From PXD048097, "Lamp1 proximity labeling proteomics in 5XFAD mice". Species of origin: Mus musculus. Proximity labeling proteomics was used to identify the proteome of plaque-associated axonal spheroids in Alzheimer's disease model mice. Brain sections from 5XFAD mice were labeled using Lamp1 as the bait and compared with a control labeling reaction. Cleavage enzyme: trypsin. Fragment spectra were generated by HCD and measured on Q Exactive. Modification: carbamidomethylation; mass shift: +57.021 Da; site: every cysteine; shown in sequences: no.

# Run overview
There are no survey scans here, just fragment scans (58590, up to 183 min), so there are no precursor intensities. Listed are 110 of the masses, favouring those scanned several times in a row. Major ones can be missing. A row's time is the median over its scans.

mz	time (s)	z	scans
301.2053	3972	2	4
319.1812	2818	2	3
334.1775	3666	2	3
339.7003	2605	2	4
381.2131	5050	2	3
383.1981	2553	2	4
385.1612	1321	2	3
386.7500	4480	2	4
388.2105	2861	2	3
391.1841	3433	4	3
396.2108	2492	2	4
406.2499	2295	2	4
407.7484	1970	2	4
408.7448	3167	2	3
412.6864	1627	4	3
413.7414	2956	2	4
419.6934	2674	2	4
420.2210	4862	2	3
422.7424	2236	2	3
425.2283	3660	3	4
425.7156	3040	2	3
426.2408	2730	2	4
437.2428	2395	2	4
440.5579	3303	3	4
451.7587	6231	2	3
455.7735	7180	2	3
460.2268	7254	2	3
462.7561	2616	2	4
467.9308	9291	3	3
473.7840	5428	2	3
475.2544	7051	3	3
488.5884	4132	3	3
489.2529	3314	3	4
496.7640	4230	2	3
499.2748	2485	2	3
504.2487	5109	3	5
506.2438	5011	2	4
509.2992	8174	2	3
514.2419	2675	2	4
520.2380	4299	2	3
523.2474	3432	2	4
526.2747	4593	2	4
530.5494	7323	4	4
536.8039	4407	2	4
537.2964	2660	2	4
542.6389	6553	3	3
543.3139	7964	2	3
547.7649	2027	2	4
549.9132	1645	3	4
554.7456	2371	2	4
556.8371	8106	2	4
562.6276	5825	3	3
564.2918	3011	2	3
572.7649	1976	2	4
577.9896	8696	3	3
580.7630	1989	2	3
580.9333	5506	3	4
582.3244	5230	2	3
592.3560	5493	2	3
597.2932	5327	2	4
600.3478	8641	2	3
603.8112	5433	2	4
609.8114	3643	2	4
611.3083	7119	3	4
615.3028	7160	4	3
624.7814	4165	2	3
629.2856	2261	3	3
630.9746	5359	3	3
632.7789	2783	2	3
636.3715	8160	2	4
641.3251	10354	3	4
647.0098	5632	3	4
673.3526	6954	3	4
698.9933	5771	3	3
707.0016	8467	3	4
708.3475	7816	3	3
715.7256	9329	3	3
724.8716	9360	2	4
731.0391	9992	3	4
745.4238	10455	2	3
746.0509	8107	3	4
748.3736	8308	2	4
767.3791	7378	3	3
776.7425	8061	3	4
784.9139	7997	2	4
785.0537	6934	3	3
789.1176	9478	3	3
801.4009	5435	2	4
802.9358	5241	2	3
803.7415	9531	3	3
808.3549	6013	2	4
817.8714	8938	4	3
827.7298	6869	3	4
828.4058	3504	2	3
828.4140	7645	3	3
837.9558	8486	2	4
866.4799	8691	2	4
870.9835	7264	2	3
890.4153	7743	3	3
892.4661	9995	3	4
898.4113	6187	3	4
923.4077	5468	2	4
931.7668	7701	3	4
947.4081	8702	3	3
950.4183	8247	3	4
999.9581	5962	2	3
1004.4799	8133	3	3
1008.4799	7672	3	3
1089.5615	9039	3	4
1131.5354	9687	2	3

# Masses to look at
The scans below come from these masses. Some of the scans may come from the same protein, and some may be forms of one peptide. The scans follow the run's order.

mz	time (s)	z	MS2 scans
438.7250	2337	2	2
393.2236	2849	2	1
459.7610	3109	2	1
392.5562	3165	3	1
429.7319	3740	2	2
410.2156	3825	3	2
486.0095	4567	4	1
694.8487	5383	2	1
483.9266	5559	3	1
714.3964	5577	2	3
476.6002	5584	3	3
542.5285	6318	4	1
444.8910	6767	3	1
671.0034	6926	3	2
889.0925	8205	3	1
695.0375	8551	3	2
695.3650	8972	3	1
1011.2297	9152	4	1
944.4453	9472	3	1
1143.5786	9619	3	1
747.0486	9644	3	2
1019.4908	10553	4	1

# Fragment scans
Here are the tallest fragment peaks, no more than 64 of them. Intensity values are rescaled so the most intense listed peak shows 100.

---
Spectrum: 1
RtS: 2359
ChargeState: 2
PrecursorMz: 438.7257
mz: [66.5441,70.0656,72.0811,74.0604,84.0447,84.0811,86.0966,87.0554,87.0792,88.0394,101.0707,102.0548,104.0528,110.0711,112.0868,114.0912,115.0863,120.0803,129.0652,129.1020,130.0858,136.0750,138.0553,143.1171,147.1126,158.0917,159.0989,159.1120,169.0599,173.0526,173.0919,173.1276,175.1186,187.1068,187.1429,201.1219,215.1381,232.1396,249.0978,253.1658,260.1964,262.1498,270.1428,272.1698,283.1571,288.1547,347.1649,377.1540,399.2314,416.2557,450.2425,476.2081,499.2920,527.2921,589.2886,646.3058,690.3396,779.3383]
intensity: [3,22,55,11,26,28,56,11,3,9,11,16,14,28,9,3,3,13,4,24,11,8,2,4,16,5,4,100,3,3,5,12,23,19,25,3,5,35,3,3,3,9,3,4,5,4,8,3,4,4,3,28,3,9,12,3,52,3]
Labelled peaks: {"175.12": "y1 +R", "232.14": "y2 +G", "347.16": "y3 +D", "476.21": "y4 +E", "589.29": "y5 +L", "690.34": "y6 +T", "187.11": "b2 +SV", "288.15": "b3 +T", "158.09": "y1-NH3", "270.14": "b3-H2O", "159.11": "a2", "173.13": "int VT-CO", "187.14": "int TL-CO", "201.12": "int VT", "215.14": "int TL", "72.08": "immonium V", "74.06": "immonium T", "84.04": "immonium E-H2O", "86.10": "immonium L/I", "88.04": "immonium D", "102.05": "immonium E", "112.09": "immonium R-NH3"}
Ranking: {"SVTLEDGR": "99%"}
Source protein: NADP-dependent malic enzyme, mitochondrial (Me3, Q8BMF3)

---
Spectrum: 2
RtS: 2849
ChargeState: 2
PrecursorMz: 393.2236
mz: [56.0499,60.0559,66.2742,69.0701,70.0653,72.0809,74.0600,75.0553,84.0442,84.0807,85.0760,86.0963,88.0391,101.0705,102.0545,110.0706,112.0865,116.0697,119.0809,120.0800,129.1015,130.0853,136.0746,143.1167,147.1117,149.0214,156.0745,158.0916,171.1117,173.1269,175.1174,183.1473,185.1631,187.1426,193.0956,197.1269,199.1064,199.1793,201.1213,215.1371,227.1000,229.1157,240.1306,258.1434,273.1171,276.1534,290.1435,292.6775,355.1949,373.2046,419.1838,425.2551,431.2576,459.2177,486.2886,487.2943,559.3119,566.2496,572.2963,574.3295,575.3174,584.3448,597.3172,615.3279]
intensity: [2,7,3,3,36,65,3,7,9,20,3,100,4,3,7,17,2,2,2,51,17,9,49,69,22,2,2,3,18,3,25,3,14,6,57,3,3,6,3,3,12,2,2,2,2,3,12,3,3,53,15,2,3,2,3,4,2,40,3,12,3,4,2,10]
Labelled peaks: {"147.11": "y1 +K", "276.15": "y2 +E", "373.20": "y3 +P", "486.29": "y4 +I", "615.33": "y5 +E", "171.11": "b2 +AV", "129.10": "y1-H2O", "130.09": "y1-NH3", "258.14": "y2-H2O", "355.19": "y3-H2O", "597.32": "y5-H2O", "143.12": "a2", "199.11": "int PE-CO", "201.12": "int VE-CO", "227.10": "int PE", "229.12": "int VE", "70.07": "immonium P", "72.08": "immonium V", "84.04": "immonium E-H2O", "84.08": "immonium K-NH3", "86.10": "immonium L/I", "102.05": "immonium E"}
Ranking: {"AVEIPEK": "95%"}
Source protein: sn-1-specific diacylglycerol lipase ABHD11 (Abhd11, Q8K4F5) (or a close relative)

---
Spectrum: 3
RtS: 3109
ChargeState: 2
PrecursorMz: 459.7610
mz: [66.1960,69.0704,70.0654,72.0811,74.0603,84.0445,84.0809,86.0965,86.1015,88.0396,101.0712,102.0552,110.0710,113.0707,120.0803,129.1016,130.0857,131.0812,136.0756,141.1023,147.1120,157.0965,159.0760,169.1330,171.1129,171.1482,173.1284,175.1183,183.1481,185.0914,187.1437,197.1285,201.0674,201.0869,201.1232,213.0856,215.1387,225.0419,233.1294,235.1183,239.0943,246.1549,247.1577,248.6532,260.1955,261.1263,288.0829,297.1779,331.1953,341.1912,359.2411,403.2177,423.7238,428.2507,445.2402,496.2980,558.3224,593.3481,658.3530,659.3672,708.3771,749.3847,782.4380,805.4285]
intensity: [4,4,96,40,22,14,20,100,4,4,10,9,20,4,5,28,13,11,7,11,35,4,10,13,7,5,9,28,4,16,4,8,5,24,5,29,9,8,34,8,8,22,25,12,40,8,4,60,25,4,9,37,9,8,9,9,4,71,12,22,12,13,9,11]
Labelled peaks: {"175.12": "y1 +R", "359.24": "y3 +AL", "496.30": "y4 +H", "248.65": "y4++", "593.35": "y5 +P", "297.18": "y5++", "708.38": "y6 +D", "805.43": "y7 +P", "403.22": "y7++", "183.15": "a2", "185.09": "int PD-CO", "213.09": "int PD", "235.12": "int PH", "70.07": "immonium P", "86.10": "immonium L/I", "88.04": "immonium D", "110.07": "immonium H"}
Ranking: {"IPDPHALR": "99%"}
Source protein: Oxaloacetate tautomerase FAHD1, mitochondrial (Fahd1, Q8R0F8)
Another precursor seems to contribute: M[+15.9949]LTINPSK, 2+, precursor 460.25. Ions: y1 147.11, b2 261.13, y3 331.20, y4 445.24, y5 558.32, y6 659.37

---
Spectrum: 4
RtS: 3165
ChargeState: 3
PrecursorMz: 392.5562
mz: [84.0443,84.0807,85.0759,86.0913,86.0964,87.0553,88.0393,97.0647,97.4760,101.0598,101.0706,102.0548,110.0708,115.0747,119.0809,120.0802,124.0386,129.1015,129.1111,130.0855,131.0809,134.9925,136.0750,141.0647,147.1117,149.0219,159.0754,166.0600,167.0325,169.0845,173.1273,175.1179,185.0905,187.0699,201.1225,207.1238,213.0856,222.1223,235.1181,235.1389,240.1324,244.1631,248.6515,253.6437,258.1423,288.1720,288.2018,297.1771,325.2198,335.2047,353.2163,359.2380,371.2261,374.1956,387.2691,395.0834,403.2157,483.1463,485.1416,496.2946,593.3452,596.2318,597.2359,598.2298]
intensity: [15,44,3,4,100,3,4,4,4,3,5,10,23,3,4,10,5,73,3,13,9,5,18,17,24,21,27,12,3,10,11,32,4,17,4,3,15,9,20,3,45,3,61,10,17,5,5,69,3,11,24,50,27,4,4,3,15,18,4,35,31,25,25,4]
Against scan 3, the neutral mass is about 257.14 Da heavier. Shared peaks include that scan's y1, y3, y4, y4++, y5, y5++ and y7++.
Labelled peaks: {"175.12": "y1 +R", "288.20": "y2 +L", "359.24": "y3 +A", "496.29": "y4 +H", "248.65": "y4++", "593.35": "y5 +P", "297.18": "y5++", "403.22": "y7++ +PD", "258.14": "b2 +EK", "371.23": "b3 +I", "240.13": "b2-H2O", "353.22": "b3-H2O", "102.05": "a1", "185.09": "int PD-CO", "207.12": "int PH-CO", "213.09": "int PD", "235.12": "int PH", "84.04": "immonium E-H2O", "84.08": "immonium K-NH3", "86.10": "immonium L/I", "88.04": "immonium D", "110.07": "immonium H", "129.11": "immonium R"}
Ranking: {"EKIPDPHALR": "99%"}
Source protein: Oxaloacetate tautomerase FAHD1, mitochondrial (Fahd1, Q8R0F8)

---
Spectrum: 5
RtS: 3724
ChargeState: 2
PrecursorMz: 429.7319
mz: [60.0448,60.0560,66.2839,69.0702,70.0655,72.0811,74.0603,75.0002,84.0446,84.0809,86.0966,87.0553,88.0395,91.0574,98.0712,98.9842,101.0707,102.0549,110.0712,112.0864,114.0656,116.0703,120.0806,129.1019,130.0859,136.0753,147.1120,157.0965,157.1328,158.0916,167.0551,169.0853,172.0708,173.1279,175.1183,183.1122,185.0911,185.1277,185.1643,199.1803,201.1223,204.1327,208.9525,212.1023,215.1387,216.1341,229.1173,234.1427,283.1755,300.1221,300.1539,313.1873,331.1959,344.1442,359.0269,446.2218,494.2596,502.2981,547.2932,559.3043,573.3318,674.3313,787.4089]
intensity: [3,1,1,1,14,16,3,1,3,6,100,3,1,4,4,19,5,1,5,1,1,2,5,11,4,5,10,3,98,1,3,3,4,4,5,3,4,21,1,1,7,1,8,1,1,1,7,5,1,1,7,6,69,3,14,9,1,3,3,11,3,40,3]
Labelled peaks: {"147.11": "y1 +K", "234.14": "y2 +S", "331.20": "y3 +P", "446.22": "y4 +D", "559.30": "y5 +L", "674.33": "y6 +D", "787.41": "y7 +L", "185.13": "b2 +AL", "300.15": "b3 +D", "129.10": "y1-H2O", "130.09": "y1-NH3", "216.13": "y2-H2O", "313.19": "y3-H2O", "157.13": "a2", "157.10": "int PS-CO", "185.09": "int PS", "201.12": "int LD-CO", "229.12": "int LD", "344.14": "int DLD", "60.04": "immonium S", "70.07": "immonium P", "84.08": "immonium K-NH3", "86.10": "immonium L/I", "88.04": "immonium D"}
Ranking: {"ALDLDPSK": "99%"}
Source protein: 3-ketoacyl-CoA thiolase, mitochondrial (Acaa2, Q8BWT1)

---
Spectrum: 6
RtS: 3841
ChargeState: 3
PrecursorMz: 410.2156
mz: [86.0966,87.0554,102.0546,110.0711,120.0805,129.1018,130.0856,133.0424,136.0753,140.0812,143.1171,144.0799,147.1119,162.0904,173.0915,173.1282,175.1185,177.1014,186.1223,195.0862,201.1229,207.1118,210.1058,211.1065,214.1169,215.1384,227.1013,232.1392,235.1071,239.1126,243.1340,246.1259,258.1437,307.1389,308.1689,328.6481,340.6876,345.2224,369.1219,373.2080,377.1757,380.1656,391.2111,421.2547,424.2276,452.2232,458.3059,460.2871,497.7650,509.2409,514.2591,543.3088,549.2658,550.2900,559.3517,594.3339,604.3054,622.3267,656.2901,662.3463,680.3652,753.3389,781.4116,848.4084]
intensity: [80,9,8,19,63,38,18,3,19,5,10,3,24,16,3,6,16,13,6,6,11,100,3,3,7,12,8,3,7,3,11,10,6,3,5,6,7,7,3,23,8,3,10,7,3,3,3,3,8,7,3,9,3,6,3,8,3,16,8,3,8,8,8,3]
Labelled peaks: {"147.11": "y1 +K", "373.21": "y3 +PE", "543.31": "y5 +GL", "680.37": "y6 +H", "340.69": "y6++", "781.41": "y7 +T", "391.21": "y7++", "497.77": "y10++ +GGV", "235.11": "b2 +SF", "549.27": "b6", "129.10": "y1-H2O", "130.09": "y1-NH3", "258.14": "y2-H2O", "662.35": "y6-H2O", "207.11": "a2", "173.13": "int VT-CO", "195.09": "int HG", "201.12": "int VT", "214.12": "int GGV", "227.10": "int PE", "239.11": "int TH", "308.17": "int HGL", "86.10": "immonium L/I", "102.05": "immonium E", "110.07": "immonium H", "120.08": "immonium F"}
Ranking: {"SFGGVTHGLPEK": "99%"}
Source protein: Very long-chain specific acyl-CoA dehydrogenase, mitochondrial (Acadvl, P50544)

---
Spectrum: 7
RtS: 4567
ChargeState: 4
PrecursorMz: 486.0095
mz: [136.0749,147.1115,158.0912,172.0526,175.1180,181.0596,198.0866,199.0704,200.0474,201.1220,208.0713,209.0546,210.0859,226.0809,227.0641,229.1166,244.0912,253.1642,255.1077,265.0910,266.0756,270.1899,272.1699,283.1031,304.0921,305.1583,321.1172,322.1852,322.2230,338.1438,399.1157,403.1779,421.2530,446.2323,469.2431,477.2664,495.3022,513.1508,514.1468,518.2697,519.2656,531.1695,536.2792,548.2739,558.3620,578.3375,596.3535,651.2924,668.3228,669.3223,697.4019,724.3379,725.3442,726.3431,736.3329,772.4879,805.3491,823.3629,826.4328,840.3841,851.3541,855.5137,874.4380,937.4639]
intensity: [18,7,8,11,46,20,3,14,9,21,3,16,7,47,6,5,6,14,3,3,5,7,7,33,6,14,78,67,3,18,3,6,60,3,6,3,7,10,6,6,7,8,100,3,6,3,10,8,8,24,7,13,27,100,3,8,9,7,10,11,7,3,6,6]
Labelled peaks: {"147.11": "y1 +K", "697.40": "y6", "826.43": "y7 +E", "270.19": "b2 +LR", "495.30": "b4 +PQ", "596.35": "b5 +T", "874.44": "b7 +YD", "937.46": "y8-NH3", "469.24": "y8-NH3++", "253.16": "b2-NH3", "175.12": "b3-H2O++", "578.34": "b5-H2O", "136.07": "immonium Y"}
Ranking: {"LRPQTYDLQESNVHLK": "90%"}
Source protein: Septin-8 (Septin8, Q8CHH9)

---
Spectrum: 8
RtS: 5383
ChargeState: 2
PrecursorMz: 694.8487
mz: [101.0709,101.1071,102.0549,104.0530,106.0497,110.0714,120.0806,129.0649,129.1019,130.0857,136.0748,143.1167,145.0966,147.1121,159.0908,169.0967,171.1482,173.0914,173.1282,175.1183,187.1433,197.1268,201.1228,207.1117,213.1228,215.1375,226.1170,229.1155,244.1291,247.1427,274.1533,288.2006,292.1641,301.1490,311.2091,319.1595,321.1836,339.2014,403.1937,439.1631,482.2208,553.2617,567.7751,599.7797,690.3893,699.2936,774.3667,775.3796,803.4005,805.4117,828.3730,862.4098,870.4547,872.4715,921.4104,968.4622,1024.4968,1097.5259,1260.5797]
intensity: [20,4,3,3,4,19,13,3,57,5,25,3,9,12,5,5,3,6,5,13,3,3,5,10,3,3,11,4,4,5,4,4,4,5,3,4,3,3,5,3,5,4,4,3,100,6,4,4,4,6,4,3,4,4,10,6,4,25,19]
Labelled peaks: {"175.12": "y1 +R", "288.20": "y2 +I", "690.39": "y6", "805.41": "y7 +D", "1097.53": "y9 +EY", "1260.58": "y10 +Y", "292.16": "b2 +KY", "699.29": "b5 +EYD", "274.15": "b2-H2O", "403.19": "b3-H2O", "101.11": "a1", "102.05": "immonium E", "120.08": "immonium F", "136.07": "immonium Y"}
Ranking: {"KYEYDPSFAIR": "99%"}
Source protein: 5'-nucleotidase domain-containing protein 3 (Nt5dc3, Q3UHB1)

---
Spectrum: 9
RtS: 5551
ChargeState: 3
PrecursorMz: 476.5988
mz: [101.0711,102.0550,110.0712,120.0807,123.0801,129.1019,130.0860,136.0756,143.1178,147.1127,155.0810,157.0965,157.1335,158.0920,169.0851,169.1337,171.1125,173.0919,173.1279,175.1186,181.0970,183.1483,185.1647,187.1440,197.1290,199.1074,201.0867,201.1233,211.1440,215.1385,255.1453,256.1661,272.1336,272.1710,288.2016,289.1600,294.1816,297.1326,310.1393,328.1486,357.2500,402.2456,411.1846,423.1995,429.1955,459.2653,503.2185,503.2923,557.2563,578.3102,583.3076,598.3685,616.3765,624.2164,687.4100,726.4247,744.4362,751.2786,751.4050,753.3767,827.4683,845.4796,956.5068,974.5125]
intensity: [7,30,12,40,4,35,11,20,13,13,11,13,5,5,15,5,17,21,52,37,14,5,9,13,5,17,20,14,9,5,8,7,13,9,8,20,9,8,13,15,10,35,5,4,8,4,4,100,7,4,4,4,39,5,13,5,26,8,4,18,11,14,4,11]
Labelled peaks: {"175.12": "y1 +R", "289.16": "y2 +N", "402.25": "y3 +L", "503.29": "y4 +T", "616.38": "y5 +L", "687.41": "y6 +A", "744.44": "y7 +G", "845.48": "y8 +T", "974.51": "y9 +E", "157.10": "b2 +VG", "256.17": "b3 +V", "583.31": "b6 +PTE", "158.09": "y1-NH3", "272.13": "y2-NH3", "598.37": "y5-H2O", "726.42": "y7-H2O", "827.47": "y8-H2O", "956.51": "y9-H2O", "578.31": "y11-NH3++", "129.10": "a2", "169.13": "int VP-CO", "171.11": "int PT-CO", "181.10": "int PT-H2O", "187.14": "int LT-CO", "197.13": "int VP", "199.11": "int PT", "215.14": "int LT", "310.14": "int PTE-H2O", "328.15": "int PTE", "429.20": "int PTET", "557.26": "int PTETGA", "102.06": "immonium E"}
Ranking: {"VGVPTETGALTLNR": "99%"}
Source protein: 3-ketoacyl-CoA thiolase, mitochondrial (Acaa2, Q8BWT1)

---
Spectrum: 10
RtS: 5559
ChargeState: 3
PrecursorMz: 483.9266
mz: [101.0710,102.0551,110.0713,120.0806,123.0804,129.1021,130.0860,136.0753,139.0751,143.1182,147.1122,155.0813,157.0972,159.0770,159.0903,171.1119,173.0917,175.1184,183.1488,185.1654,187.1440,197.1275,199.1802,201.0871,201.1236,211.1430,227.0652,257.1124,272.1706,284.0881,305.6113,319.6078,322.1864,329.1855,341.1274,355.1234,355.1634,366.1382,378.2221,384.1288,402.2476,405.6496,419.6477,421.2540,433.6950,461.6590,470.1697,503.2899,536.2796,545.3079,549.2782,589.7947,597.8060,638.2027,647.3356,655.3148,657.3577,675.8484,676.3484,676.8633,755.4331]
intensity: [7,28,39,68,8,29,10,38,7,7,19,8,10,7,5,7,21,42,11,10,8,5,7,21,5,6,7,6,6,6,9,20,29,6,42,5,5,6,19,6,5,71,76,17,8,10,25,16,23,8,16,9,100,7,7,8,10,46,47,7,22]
Against scan 9, this peptide measures about 21.98 Da heavier. Shared peaks include scan 9's b2, y1, y3 and y4.
Labelled peaks: {"175.12": "y1 +R", "402.25": "y3 +LN", "503.29": "y4 +T", "549.28": "y10++", "597.81": "y11++ +P", "647.34": "y12++ +V", "675.85": "y13++ +G", "157.10": "b2 +VG", "129.10": "a2", "676.35": "y13++ 13C"}
Ranking: {"VGVPTETGALTLNR, carrying a sodium ion in place of a proton (+21.982 Da) at an undetermined site": "90%"}
Source protein: 3-ketoacyl-CoA thiolase, mitochondrial (Acaa2, Q8BWT1)

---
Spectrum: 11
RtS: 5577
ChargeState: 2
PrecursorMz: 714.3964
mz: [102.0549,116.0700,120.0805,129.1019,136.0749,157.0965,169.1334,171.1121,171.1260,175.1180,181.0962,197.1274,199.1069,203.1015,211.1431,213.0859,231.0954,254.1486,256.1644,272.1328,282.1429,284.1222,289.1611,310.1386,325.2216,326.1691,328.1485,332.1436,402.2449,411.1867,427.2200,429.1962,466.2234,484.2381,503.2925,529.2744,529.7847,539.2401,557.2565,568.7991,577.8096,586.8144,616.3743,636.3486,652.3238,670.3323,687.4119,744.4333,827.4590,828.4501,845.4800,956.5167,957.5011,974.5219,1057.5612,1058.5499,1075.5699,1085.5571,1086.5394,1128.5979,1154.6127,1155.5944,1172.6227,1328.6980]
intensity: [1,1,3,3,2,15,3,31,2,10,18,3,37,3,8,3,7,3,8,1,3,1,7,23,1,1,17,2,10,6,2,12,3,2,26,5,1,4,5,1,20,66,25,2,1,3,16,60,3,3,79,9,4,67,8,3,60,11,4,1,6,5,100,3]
The same neutral mass as scan 9, in a different charge state and at about the same time. Recurring here: scan 9's y2, y3, y4, y5, y6, y7, y8 and y9.
Labelled peaks: {"175.12": "y1 +R", "289.16": "y2 +N", "402.24": "y3 +L", "503.29": "y4 +T", "616.37": "y5 +L", "687.41": "y6 +A", "744.43": "y7 +G", "845.48": "y8 +T", "974.52": "y9 +E", "1075.57": "y10 +T", "1172.62": "y11 +P", "586.81": "y11++", "636.35": "y12++ +V", "157.10": "b2 +VG", "256.16": "b3 +V", "272.13": "y2-NH3", "828.45": "y8-NH3", "956.52": "y9-H2O", "957.50": "y9-NH3", "1057.56": "y10-H2O", "1058.55": "y10-NH3", "1154.61": "y11-H2O", "1155.59": "y11-NH3", "577.81": "y11-H2O++", "129.10": "a2", "169.13": "int VP-CO", "171.11": "int PT-CO", "181.10": "int PT-H2O", "197.13": "int VP", "199.11": "int PT", "203.10": "int TE-CO", "213.09": "int TE-H2O", "231.10": "int TE", "254.15": "int GVP", "310.14": "int PTE-H2O", "328.15": "int PTE", "332.14": "int TET", "427.22": "int VPTE", "429.20": "int PTET", "557.26": "int PTETGA", "102.05": "immonium E"}
Ranking: {"VGVPTETGALTLNR": "99%"}
Source protein: 3-ketoacyl-CoA thiolase, mitochondrial (Acaa2, Q8BWT1)

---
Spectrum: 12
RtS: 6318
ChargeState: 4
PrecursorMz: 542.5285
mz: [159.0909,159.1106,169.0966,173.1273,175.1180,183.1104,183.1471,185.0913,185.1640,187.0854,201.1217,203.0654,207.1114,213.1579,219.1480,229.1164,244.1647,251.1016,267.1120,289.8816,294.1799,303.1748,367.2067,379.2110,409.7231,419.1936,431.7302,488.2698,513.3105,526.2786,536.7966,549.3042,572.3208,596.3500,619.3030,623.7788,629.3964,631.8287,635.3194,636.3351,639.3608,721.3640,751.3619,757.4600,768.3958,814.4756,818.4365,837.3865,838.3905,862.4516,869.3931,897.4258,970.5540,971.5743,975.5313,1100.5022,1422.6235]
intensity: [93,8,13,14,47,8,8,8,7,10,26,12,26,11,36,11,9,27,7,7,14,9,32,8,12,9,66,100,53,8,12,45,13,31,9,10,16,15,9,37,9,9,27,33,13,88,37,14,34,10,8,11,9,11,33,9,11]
Labelled peaks: {"294.18": "y2 +FK", "183.11": "y3++ +A", "549.30": "y5 +PS", "636.34": "y6 +S", "751.36": "y7 +D", "838.39": "y8 +S", "596.35": "b5", "367.21": "b6++ +H", "862.45": "b7 +E", "431.73": "b7++", "975.53": "b8 +L", "488.27": "b8++", "536.80": "b9++ +P", "572.32": "b10++ +A", "619.30": "y6-NH3", "169.10": "int PA", "185.09": "int SP", "203.07": "int SD", "159.09": "immonium W"}
Ranking: {"RTPLQHELPAWSDSPSAFK": "99%"}
Source protein: 5'-nucleotidase domain-containing protein 3 (Nt5dc3, Q3UHB1)

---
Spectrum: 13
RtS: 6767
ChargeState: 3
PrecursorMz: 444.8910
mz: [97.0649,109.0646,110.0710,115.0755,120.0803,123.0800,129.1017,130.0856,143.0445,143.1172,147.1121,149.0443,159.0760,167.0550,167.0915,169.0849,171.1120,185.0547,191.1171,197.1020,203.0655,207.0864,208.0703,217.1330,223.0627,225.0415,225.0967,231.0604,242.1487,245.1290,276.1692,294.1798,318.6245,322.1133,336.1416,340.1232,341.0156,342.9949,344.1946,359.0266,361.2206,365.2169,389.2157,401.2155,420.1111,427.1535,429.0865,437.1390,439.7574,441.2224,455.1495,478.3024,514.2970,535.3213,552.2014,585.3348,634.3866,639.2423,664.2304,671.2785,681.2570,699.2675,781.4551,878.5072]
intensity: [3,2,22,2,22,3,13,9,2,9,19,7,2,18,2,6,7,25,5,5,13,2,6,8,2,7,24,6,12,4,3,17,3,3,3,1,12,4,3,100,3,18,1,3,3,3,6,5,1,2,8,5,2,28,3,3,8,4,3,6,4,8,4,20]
Labelled peaks: {"147.11": "y1 +K", "294.18": "y2 +F", "365.22": "y3 +A", "478.30": "y4 +L", "535.32": "y5 +G", "634.39": "y6 +V", "781.46": "y7 +F", "878.51": "y8 +P", "439.76": "y8++", "231.06": "b2 +DD", "455.15": "b4 +SH", "552.20": "b5 +P", "699.27": "b6 +F", "129.10": "y1-H2O", "130.09": "y1-NH3", "276.17": "y2-H2O", "437.14": "b4-H2O", "681.26": "b6-H2O", "203.07": "a2", "427.15": "a4", "671.28": "a6", "242.15": "int GLA", "322.11": "int DSH-H2O", "340.12": "int DSH", "344.19": "int PFV", "389.22": "int GLAF", "401.22": "int PFVG", "514.30": "int PFVGL", "585.33": "int PFVGLA", "110.07": "immonium H", "120.08": "immonium F"}
Ranking: {"DDSHPFVGLAFK": "99%"}
Source protein: Elongation factor G, mitochondrial (Gfm1, Q8K0D5)

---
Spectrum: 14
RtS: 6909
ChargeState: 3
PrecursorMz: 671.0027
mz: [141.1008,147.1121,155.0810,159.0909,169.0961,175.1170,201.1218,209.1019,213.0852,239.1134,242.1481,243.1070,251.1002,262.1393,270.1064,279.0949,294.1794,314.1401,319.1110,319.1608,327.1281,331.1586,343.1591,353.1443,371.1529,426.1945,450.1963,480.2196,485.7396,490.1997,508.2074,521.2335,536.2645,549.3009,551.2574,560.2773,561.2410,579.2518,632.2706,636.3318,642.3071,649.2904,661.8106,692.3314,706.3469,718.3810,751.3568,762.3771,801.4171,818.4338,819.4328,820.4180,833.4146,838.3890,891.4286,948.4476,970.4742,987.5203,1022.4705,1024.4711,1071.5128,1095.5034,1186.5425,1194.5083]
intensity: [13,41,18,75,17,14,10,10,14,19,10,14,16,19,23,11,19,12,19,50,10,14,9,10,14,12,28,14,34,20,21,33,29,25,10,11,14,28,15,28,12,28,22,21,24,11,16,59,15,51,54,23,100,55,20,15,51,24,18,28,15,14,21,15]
Compared with scan 12, the neutral mass is about 156.10 Da lighter. Shared peaks include that scan's y2, y5, y6, y7 and y8. Shifted by that mass: that scan's b7 to 706.35 (b6 here), b8 to 819.43 (b7 here).
Labelled peaks: {"147.11": "y1 +K", "294.18": "y2 +F", "549.30": "y5 +PSA", "636.33": "y6 +S", "751.36": "y7 +D", "838.39": "y8 +S", "1024.47": "y9 +W", "1095.50": "y10 +A", "706.35": "b6", "819.43": "b7 +L", "987.52": "b9 +PA", "560.28": "b5-NH3", "801.42": "b7-H2O", "343.16": "int SPSA", "718.38": "int PLQHEL", "159.09": "immonium W"}
Ranking: {"TPLQHELPAWSDSPSAFK": "99%"}
Source protein: 5'-nucleotidase domain-containing protein 3 (Nt5dc3, Q3UHB1)

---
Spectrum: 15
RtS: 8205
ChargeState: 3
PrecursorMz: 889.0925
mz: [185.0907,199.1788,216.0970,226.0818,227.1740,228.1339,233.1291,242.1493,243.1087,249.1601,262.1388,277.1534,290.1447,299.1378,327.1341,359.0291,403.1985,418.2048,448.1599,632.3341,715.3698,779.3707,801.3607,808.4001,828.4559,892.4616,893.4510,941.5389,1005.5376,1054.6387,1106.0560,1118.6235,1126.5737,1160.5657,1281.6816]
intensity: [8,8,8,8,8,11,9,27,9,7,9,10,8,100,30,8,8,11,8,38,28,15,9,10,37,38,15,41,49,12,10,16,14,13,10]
Labelled peaks: {"290.14": "y2 +DR", "418.20": "y3 +Q", "632.33": "y5 +TL", "779.37": "y6 +M[+15.9949]", "892.46": "y7 +L", "1005.54": "y8 +I", "1118.62": "y9 +I", "1281.68": "y10 +Y", "327.13": "b2 +YY", "715.37": "y6-CH4SO", "828.46": "y7-CH4SO", "941.54": "y8-CH4SO", "299.14": "a2", "199.18": "int II-CO", "216.10": "int QS", "227.17": "int II", "242.15": "int LQ", "243.11": "int NQ", "249.16": "int YI-CO", "277.15": "int YI"}
Ranking: {"YYENQQSDLDKYIILM[+15.9949]TLQDR": "90%"}
Source protein: NADP-dependent malic enzyme, mitochondrial (Me3, Q8BMF3)

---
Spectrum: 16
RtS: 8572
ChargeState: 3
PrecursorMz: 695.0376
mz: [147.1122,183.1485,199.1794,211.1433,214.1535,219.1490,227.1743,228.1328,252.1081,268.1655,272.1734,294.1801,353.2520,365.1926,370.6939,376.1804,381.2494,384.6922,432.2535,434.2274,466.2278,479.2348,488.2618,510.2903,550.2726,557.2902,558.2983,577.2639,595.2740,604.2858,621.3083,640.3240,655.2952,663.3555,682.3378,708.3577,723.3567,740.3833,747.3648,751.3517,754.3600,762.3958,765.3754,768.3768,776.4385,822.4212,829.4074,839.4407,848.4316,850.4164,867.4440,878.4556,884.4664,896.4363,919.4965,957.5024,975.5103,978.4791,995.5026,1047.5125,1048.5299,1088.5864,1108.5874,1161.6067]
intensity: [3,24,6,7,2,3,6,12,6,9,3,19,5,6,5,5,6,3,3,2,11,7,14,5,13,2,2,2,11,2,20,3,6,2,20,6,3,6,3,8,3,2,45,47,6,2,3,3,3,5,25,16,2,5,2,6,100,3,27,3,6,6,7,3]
Labelled peaks: {"147.11": "y1 +K", "294.18": "y2 +F", "466.23": "y4 +GD", "595.27": "y5 +E", "708.36": "y6 +L", "765.38": "y7 +G", "878.46": "y8 +I", "975.51": "y9 +P", "488.26": "y9++", "1088.59": "y10 +I", "228.13": "b2 +LN", "365.19": "b3 +H", "479.23": "b4 +N", "550.27": "b5 +A", "621.31": "b6 +A", "768.38": "b7 +F", "384.69": "b7++", "867.44": "b8 +V", "434.23": "b8++", "995.50": "b9 +Q", "1108.59": "b10 +I", "577.26": "y5-H2O", "747.36": "y7-H2O", "957.50": "y9-H2O", "604.29": "b6-NH3", "751.35": "b7-NH3", "376.18": "b7-NH3++", "850.42": "b8-NH3", "978.48": "b9-NH3", "740.38": "a7", "183.15": "int IP-CO", "211.14": "int IP", "252.11": "int NH", "268.17": "int PIG", "381.25": "int IPIG", "510.29": "int PIGLE"}
Ranking: {"LNHNAAFVQIPIGLEGDFK": "99%"}
Source protein: Elongation factor G, mitochondrial (Gfm1, Q8K0D5)

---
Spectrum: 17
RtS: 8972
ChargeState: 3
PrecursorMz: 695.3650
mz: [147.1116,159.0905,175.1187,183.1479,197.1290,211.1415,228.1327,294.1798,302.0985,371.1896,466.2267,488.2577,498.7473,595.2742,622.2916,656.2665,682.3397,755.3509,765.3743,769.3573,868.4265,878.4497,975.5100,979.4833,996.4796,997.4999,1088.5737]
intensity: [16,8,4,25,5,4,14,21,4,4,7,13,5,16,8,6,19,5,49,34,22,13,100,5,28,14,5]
Compared with scan 16, the neutral mass is about 0.98 Da heavier. Recurring here: scan 16's y1, y2, y4, y5, y7, y8, y9 and y9++. Moved by the same mass: that scan's b6 to 622.29, b7 to 769.36, b8 to 868.43, b9 to 996.48.
Labelled peaks: {"147.11": "y1 +K", "294.18": "y2 +F", "466.23": "y4 +GD", "595.27": "y5 +E", "765.37": "y7 +GL", "878.45": "y8 +I", "975.51": "y9 +P", "488.26": "y9++", "228.13": "b2 +LN", "622.29": "b6", "769.36": "b7 +F", "868.43": "b8 +V", "996.48": "b9 +Q", "498.75": "b9++", "183.15": "int IP-CO", "211.14": "int IP", "302.10": "int EGD"}
Ranking: {"LNHN[+0.9840]AAFVQIPIGLEGDFK": "80%", "LN[+0.9840]HNAAFVQIPIGLEGDFK": "10%"}
Too few site-determining ions to place the modification firmly.
Source protein: Elongation factor G, mitochondrial (Gfm1, Q8K0D5)

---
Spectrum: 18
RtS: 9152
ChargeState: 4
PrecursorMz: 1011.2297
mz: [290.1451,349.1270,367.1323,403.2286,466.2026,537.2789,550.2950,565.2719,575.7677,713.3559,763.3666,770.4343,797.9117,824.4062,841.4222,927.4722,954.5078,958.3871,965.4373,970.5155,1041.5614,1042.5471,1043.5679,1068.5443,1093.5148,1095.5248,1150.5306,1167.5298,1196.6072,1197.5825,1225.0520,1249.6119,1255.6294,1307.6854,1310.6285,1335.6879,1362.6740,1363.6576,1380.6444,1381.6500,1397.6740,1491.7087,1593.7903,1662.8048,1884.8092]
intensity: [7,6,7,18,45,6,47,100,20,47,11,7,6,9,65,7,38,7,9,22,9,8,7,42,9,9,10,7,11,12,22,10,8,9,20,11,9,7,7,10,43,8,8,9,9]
Labelled peaks: {"290.15": "y2 +DR", "403.23": "y3 +L", "550.30": "y4 +F", "713.36": "y5 +Y", "841.42": "y6 +Q", "954.51": "y7 +I", "1068.54": "y8 +N", "1196.61": "y9 +Q", "1310.63": "y10 +N", "1397.67": "y11 +S", "1593.79": "y13 +PV", "367.13": "b3 +HND", "466.20": "b4 +V", "565.27": "b5 +V", "763.37": "b7 +PT", "965.44": "b9 +MA", "1093.51": "b10 +Q", "1150.53": "b11 +G", "575.77": "b11++", "1249.61": "b12 +V", "1362.67": "b13 +L", "1491.71": "b14 +E", "1167.53": "b21++", "1225.05": "b22++ +D", "824.41": "y6-NH3", "1380.64": "y11-NH3", "349.13": "b3-H2O", "537.28": "a5", "1381.65": "y11-NH3 13C"}
Ranking: {"HNDVVPTMAQGVLEYKDTYGDDPVSNQNIQYFLDR": "99%"}
Source protein: [Pyruvate dehydrogenase (acetyl-transferring)] kinase isozyme 2, mitochondrial (Pdk2, Q9JK42)

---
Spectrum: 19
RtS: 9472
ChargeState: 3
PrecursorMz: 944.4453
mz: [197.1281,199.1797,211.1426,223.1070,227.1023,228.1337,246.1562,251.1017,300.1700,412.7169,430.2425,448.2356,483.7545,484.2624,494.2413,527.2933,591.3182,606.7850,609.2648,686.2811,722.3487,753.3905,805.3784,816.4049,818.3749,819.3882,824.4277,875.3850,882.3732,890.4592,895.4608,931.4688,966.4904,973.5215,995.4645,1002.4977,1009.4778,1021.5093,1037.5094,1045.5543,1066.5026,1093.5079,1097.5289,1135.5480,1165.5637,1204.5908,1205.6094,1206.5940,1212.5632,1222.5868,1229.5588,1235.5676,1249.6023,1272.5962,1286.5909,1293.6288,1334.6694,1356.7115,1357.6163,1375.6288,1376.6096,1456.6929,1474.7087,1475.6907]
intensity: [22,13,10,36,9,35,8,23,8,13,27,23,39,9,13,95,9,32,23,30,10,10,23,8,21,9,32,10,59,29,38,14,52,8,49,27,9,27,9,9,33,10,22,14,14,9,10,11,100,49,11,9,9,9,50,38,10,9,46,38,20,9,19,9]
Labelled peaks: {"246.16": "y2 +AR", "494.24": "y4 +M[+15.9949]T", "609.26": "y5 +D", "722.35": "y6 +L", "882.37": "y7 +C", "995.46": "y8 +L", "1066.50": "y9 +A", "1229.56": "y10 +Y", "1286.59": "y11 +G", "1357.62": "y12 +A", "1456.69": "y13 +V", "527.29": "b5", "753.39": "b7 +PE", "824.43": "b8 +A", "412.72": "b8++", "895.46": "b9 +A", "448.24": "b9++", "966.49": "b10 +A", "483.75": "b10++", "1097.53": "b11 +M", "1212.56": "b12 +D", "606.79": "b12++", "1375.63": "b13 +Y", "1474.71": "b14 +V", "430.24": "y4-CH4SO", "931.47": "y8-CH4SO", "1002.50": "y9-CH4SO", "1165.56": "y10-CH4SO", "1222.59": "y11-CH4SO", "1293.63": "y12-CH4SO", "211.14": "int IP", "227.10": "int PE", "228.13": "int VAG"}
Ranking: {"RGEAIPEAAAMDYVAGYALCLDM[+15.9949]TAR": "99%"}
Source protein: Oxaloacetate tautomerase FAHD1, mitochondrial (Fahd1, Q8R0F8)

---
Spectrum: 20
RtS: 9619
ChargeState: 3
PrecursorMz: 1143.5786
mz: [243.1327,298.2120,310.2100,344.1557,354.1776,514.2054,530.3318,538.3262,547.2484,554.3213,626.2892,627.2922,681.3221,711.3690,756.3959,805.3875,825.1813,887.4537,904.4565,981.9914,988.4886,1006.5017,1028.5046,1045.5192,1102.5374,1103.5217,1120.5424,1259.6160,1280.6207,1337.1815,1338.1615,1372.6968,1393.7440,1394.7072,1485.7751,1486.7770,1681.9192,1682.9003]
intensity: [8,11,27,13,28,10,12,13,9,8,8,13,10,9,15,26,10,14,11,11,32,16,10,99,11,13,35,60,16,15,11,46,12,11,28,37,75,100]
Labelled peaks: {"530.33": "y4", "887.45": "y7 +NNE", "988.49": "y8 +T", "1045.52": "y9 +G", "1259.62": "y11 +DV", "1372.70": "y12 +L", "1485.78": "y13 +L", "1681.92": "y15 +PV", "298.21": "b3 +LAL", "1006.50": "b10", "1120.54": "b11 +N", "756.40": "y6-NH3", "1028.50": "y9-NH3", "1102.54": "b11-H2O", "1103.52": "b11-NH3", "243.13": "int EL", "310.21": "int LPV", "1486.78": "y13 13C"}
Ranking: {"LALYTACGGVNPQQ[+0.9840]CLPVLLDVGTNNEELLR": "30%", "LALYTACGGVNPQQCLPVLLDVGTNNEELLR at M+1": "30%", "LALYTACGGVNPQ[+0.9840]QCLPVLLDVGTNNEELLR": "25%", "LALYTACGGVN[+0.9840]PQQCLPVLLDVGTNNEELLR": "5%"}
The extra dalton could be deamidation or an isotope peak.
Source protein: NADP-dependent malic enzyme, mitochondrial (Me3, Q8BMF3)

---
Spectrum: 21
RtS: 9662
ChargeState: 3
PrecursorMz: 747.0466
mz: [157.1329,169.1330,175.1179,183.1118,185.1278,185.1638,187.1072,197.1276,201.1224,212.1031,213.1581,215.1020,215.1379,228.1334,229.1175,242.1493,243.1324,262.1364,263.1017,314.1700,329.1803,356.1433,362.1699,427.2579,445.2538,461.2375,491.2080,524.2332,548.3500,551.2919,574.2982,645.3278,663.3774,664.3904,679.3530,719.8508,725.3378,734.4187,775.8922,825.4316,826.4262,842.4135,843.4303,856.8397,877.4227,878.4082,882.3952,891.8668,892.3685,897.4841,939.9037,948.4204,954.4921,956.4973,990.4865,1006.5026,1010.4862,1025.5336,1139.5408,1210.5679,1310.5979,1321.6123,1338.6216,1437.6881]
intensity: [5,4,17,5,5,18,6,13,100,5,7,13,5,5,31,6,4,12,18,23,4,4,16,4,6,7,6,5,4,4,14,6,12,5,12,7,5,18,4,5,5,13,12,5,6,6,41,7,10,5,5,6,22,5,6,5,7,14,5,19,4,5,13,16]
Labelled peaks: {"262.14": "y2 +DK", "524.23": "y4 +FN[+0.9840]", "882.40": "y7 +PNF", "1010.49": "y8 +K", "1139.54": "y9 +E", "1210.57": "y10 +A", "1338.62": "y11 +Q", "1437.69": "y12 +V", "775.89": "y13++ +I", "825.43": "y14++ +V", "229.12": "b2 +DL", "491.21": "b4 +FD", "1321.61": "y11-NH3", "201.12": "a2", "314.17": "int DVV", "329.18": "int AEK", "362.17": "int FDV", "461.24": "int FDVV"}
Ranking: {"DLFDVVIVQAEKPNFFN[+0.9840]DK": "90%", "DLFDVVIVQAEKPN[+0.9840]FFNDK": "5%"}
Too few site-determining ions to place the modification firmly.
Source protein: 5'-nucleotidase domain-containing protein 3 (Nt5dc3, Q3UHB1)

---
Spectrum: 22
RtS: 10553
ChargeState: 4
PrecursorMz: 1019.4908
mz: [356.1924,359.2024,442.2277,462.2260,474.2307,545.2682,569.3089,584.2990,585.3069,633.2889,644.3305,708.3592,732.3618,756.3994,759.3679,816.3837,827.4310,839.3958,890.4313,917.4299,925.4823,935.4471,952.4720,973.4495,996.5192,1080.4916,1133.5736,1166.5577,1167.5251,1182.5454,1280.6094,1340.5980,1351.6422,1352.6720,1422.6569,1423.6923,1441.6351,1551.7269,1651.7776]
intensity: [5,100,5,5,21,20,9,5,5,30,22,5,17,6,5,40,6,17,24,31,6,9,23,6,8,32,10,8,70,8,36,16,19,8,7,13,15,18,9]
Labelled peaks: -
Ranking: unidentified

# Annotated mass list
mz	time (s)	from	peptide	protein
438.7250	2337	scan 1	SVTLEDGR	Me3
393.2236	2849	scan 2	AVEIPEK	Abhd11 (or a close relative)
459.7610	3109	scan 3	IPDPHALR	Fahd1
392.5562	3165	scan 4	EKIPDPHALR	Fahd1
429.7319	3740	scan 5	ALDLDPSK	Acaa2
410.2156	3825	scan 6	SFGGVTHGLPEK	Acadvl
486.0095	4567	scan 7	LRPQTYDLQESNVHLK	Septin8
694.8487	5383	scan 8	KYEYDPSFAIR	Nt5dc3
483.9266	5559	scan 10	VGVPTETGALTLNR, carrying a sodium ion in place of a proton (+21.982 Da) at an undetermined site	Acaa2
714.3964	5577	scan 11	VGVPTETGALTLNR	Acaa2
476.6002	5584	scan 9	VGVPTETGALTLNR	Acaa2
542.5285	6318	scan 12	RTPLQHELPAWSDSPSAFK	Nt5dc3
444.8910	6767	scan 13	DDSHPFVGLAFK	Gfm1
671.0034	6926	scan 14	TPLQHELPAWSDSPSAFK	Nt5dc3
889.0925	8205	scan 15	YYENQQSDLDKYIILM[+15.9949]TLQDR	Me3
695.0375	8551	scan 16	LNHNAAFVQIPIGLEGDFK	Gfm1
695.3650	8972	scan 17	LNHN[+0.9840]AAFVQIPIGLEGDFK (site uncertain)	Gfm1
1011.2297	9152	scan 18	HNDVVPTMAQGVLEYKDTYGDDPVSNQNIQYFLDR	Pdk2
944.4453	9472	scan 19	RGEAIPEAAAMDYVAGYALCLDM[+15.9949]TAR	Fahd1
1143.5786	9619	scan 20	LALYTACGGVNPQQ[+0.9840]CLPVLLDVGTNNEELLR (uncertain)	Me3
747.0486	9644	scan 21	DLFDVVIVQAEKPNFFN[+0.9840]DK (site uncertain)	Nt5dc3
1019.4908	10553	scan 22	unknown	-

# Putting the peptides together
- Scans 1, 15 and 20: 3 peptides of NADP-dependent malic enzyme, mitochondrial (Me3, Q8BMF3). These scans cover residues 96-116, 209-239 and 473-480 of its 604 residues.
- Scans 3, 4 and 19: 3 peptides of Oxaloacetate tautomerase FAHD1, mitochondrial (Fahd1, Q8R0F8). These scans cover residues 78-103 and 135-144 of its 221 residues.
- Scans 5, 9, 10 and 11: 2 peptides of 3-ketoacyl-CoA thiolase, mitochondrial (Acaa2, Q8BWT1). These scans cover residues 77-90 and 333-340 of its 397 residues.
- Scans 8, 12, 14 and 21: 4 peptides of 5'-nucleotidase domain-containing protein 3 (Nt5dc3, Q3UHB1). These scans cover residues 136-146, 318-336 and 518-536 of its 546 residues.
- Scans 13, 16 and 17: 2 peptides of Elongation factor G, mitochondrial (Gfm1, Q8K0D5). These scans cover residues 195-213 and 348-359 of its 751 residues.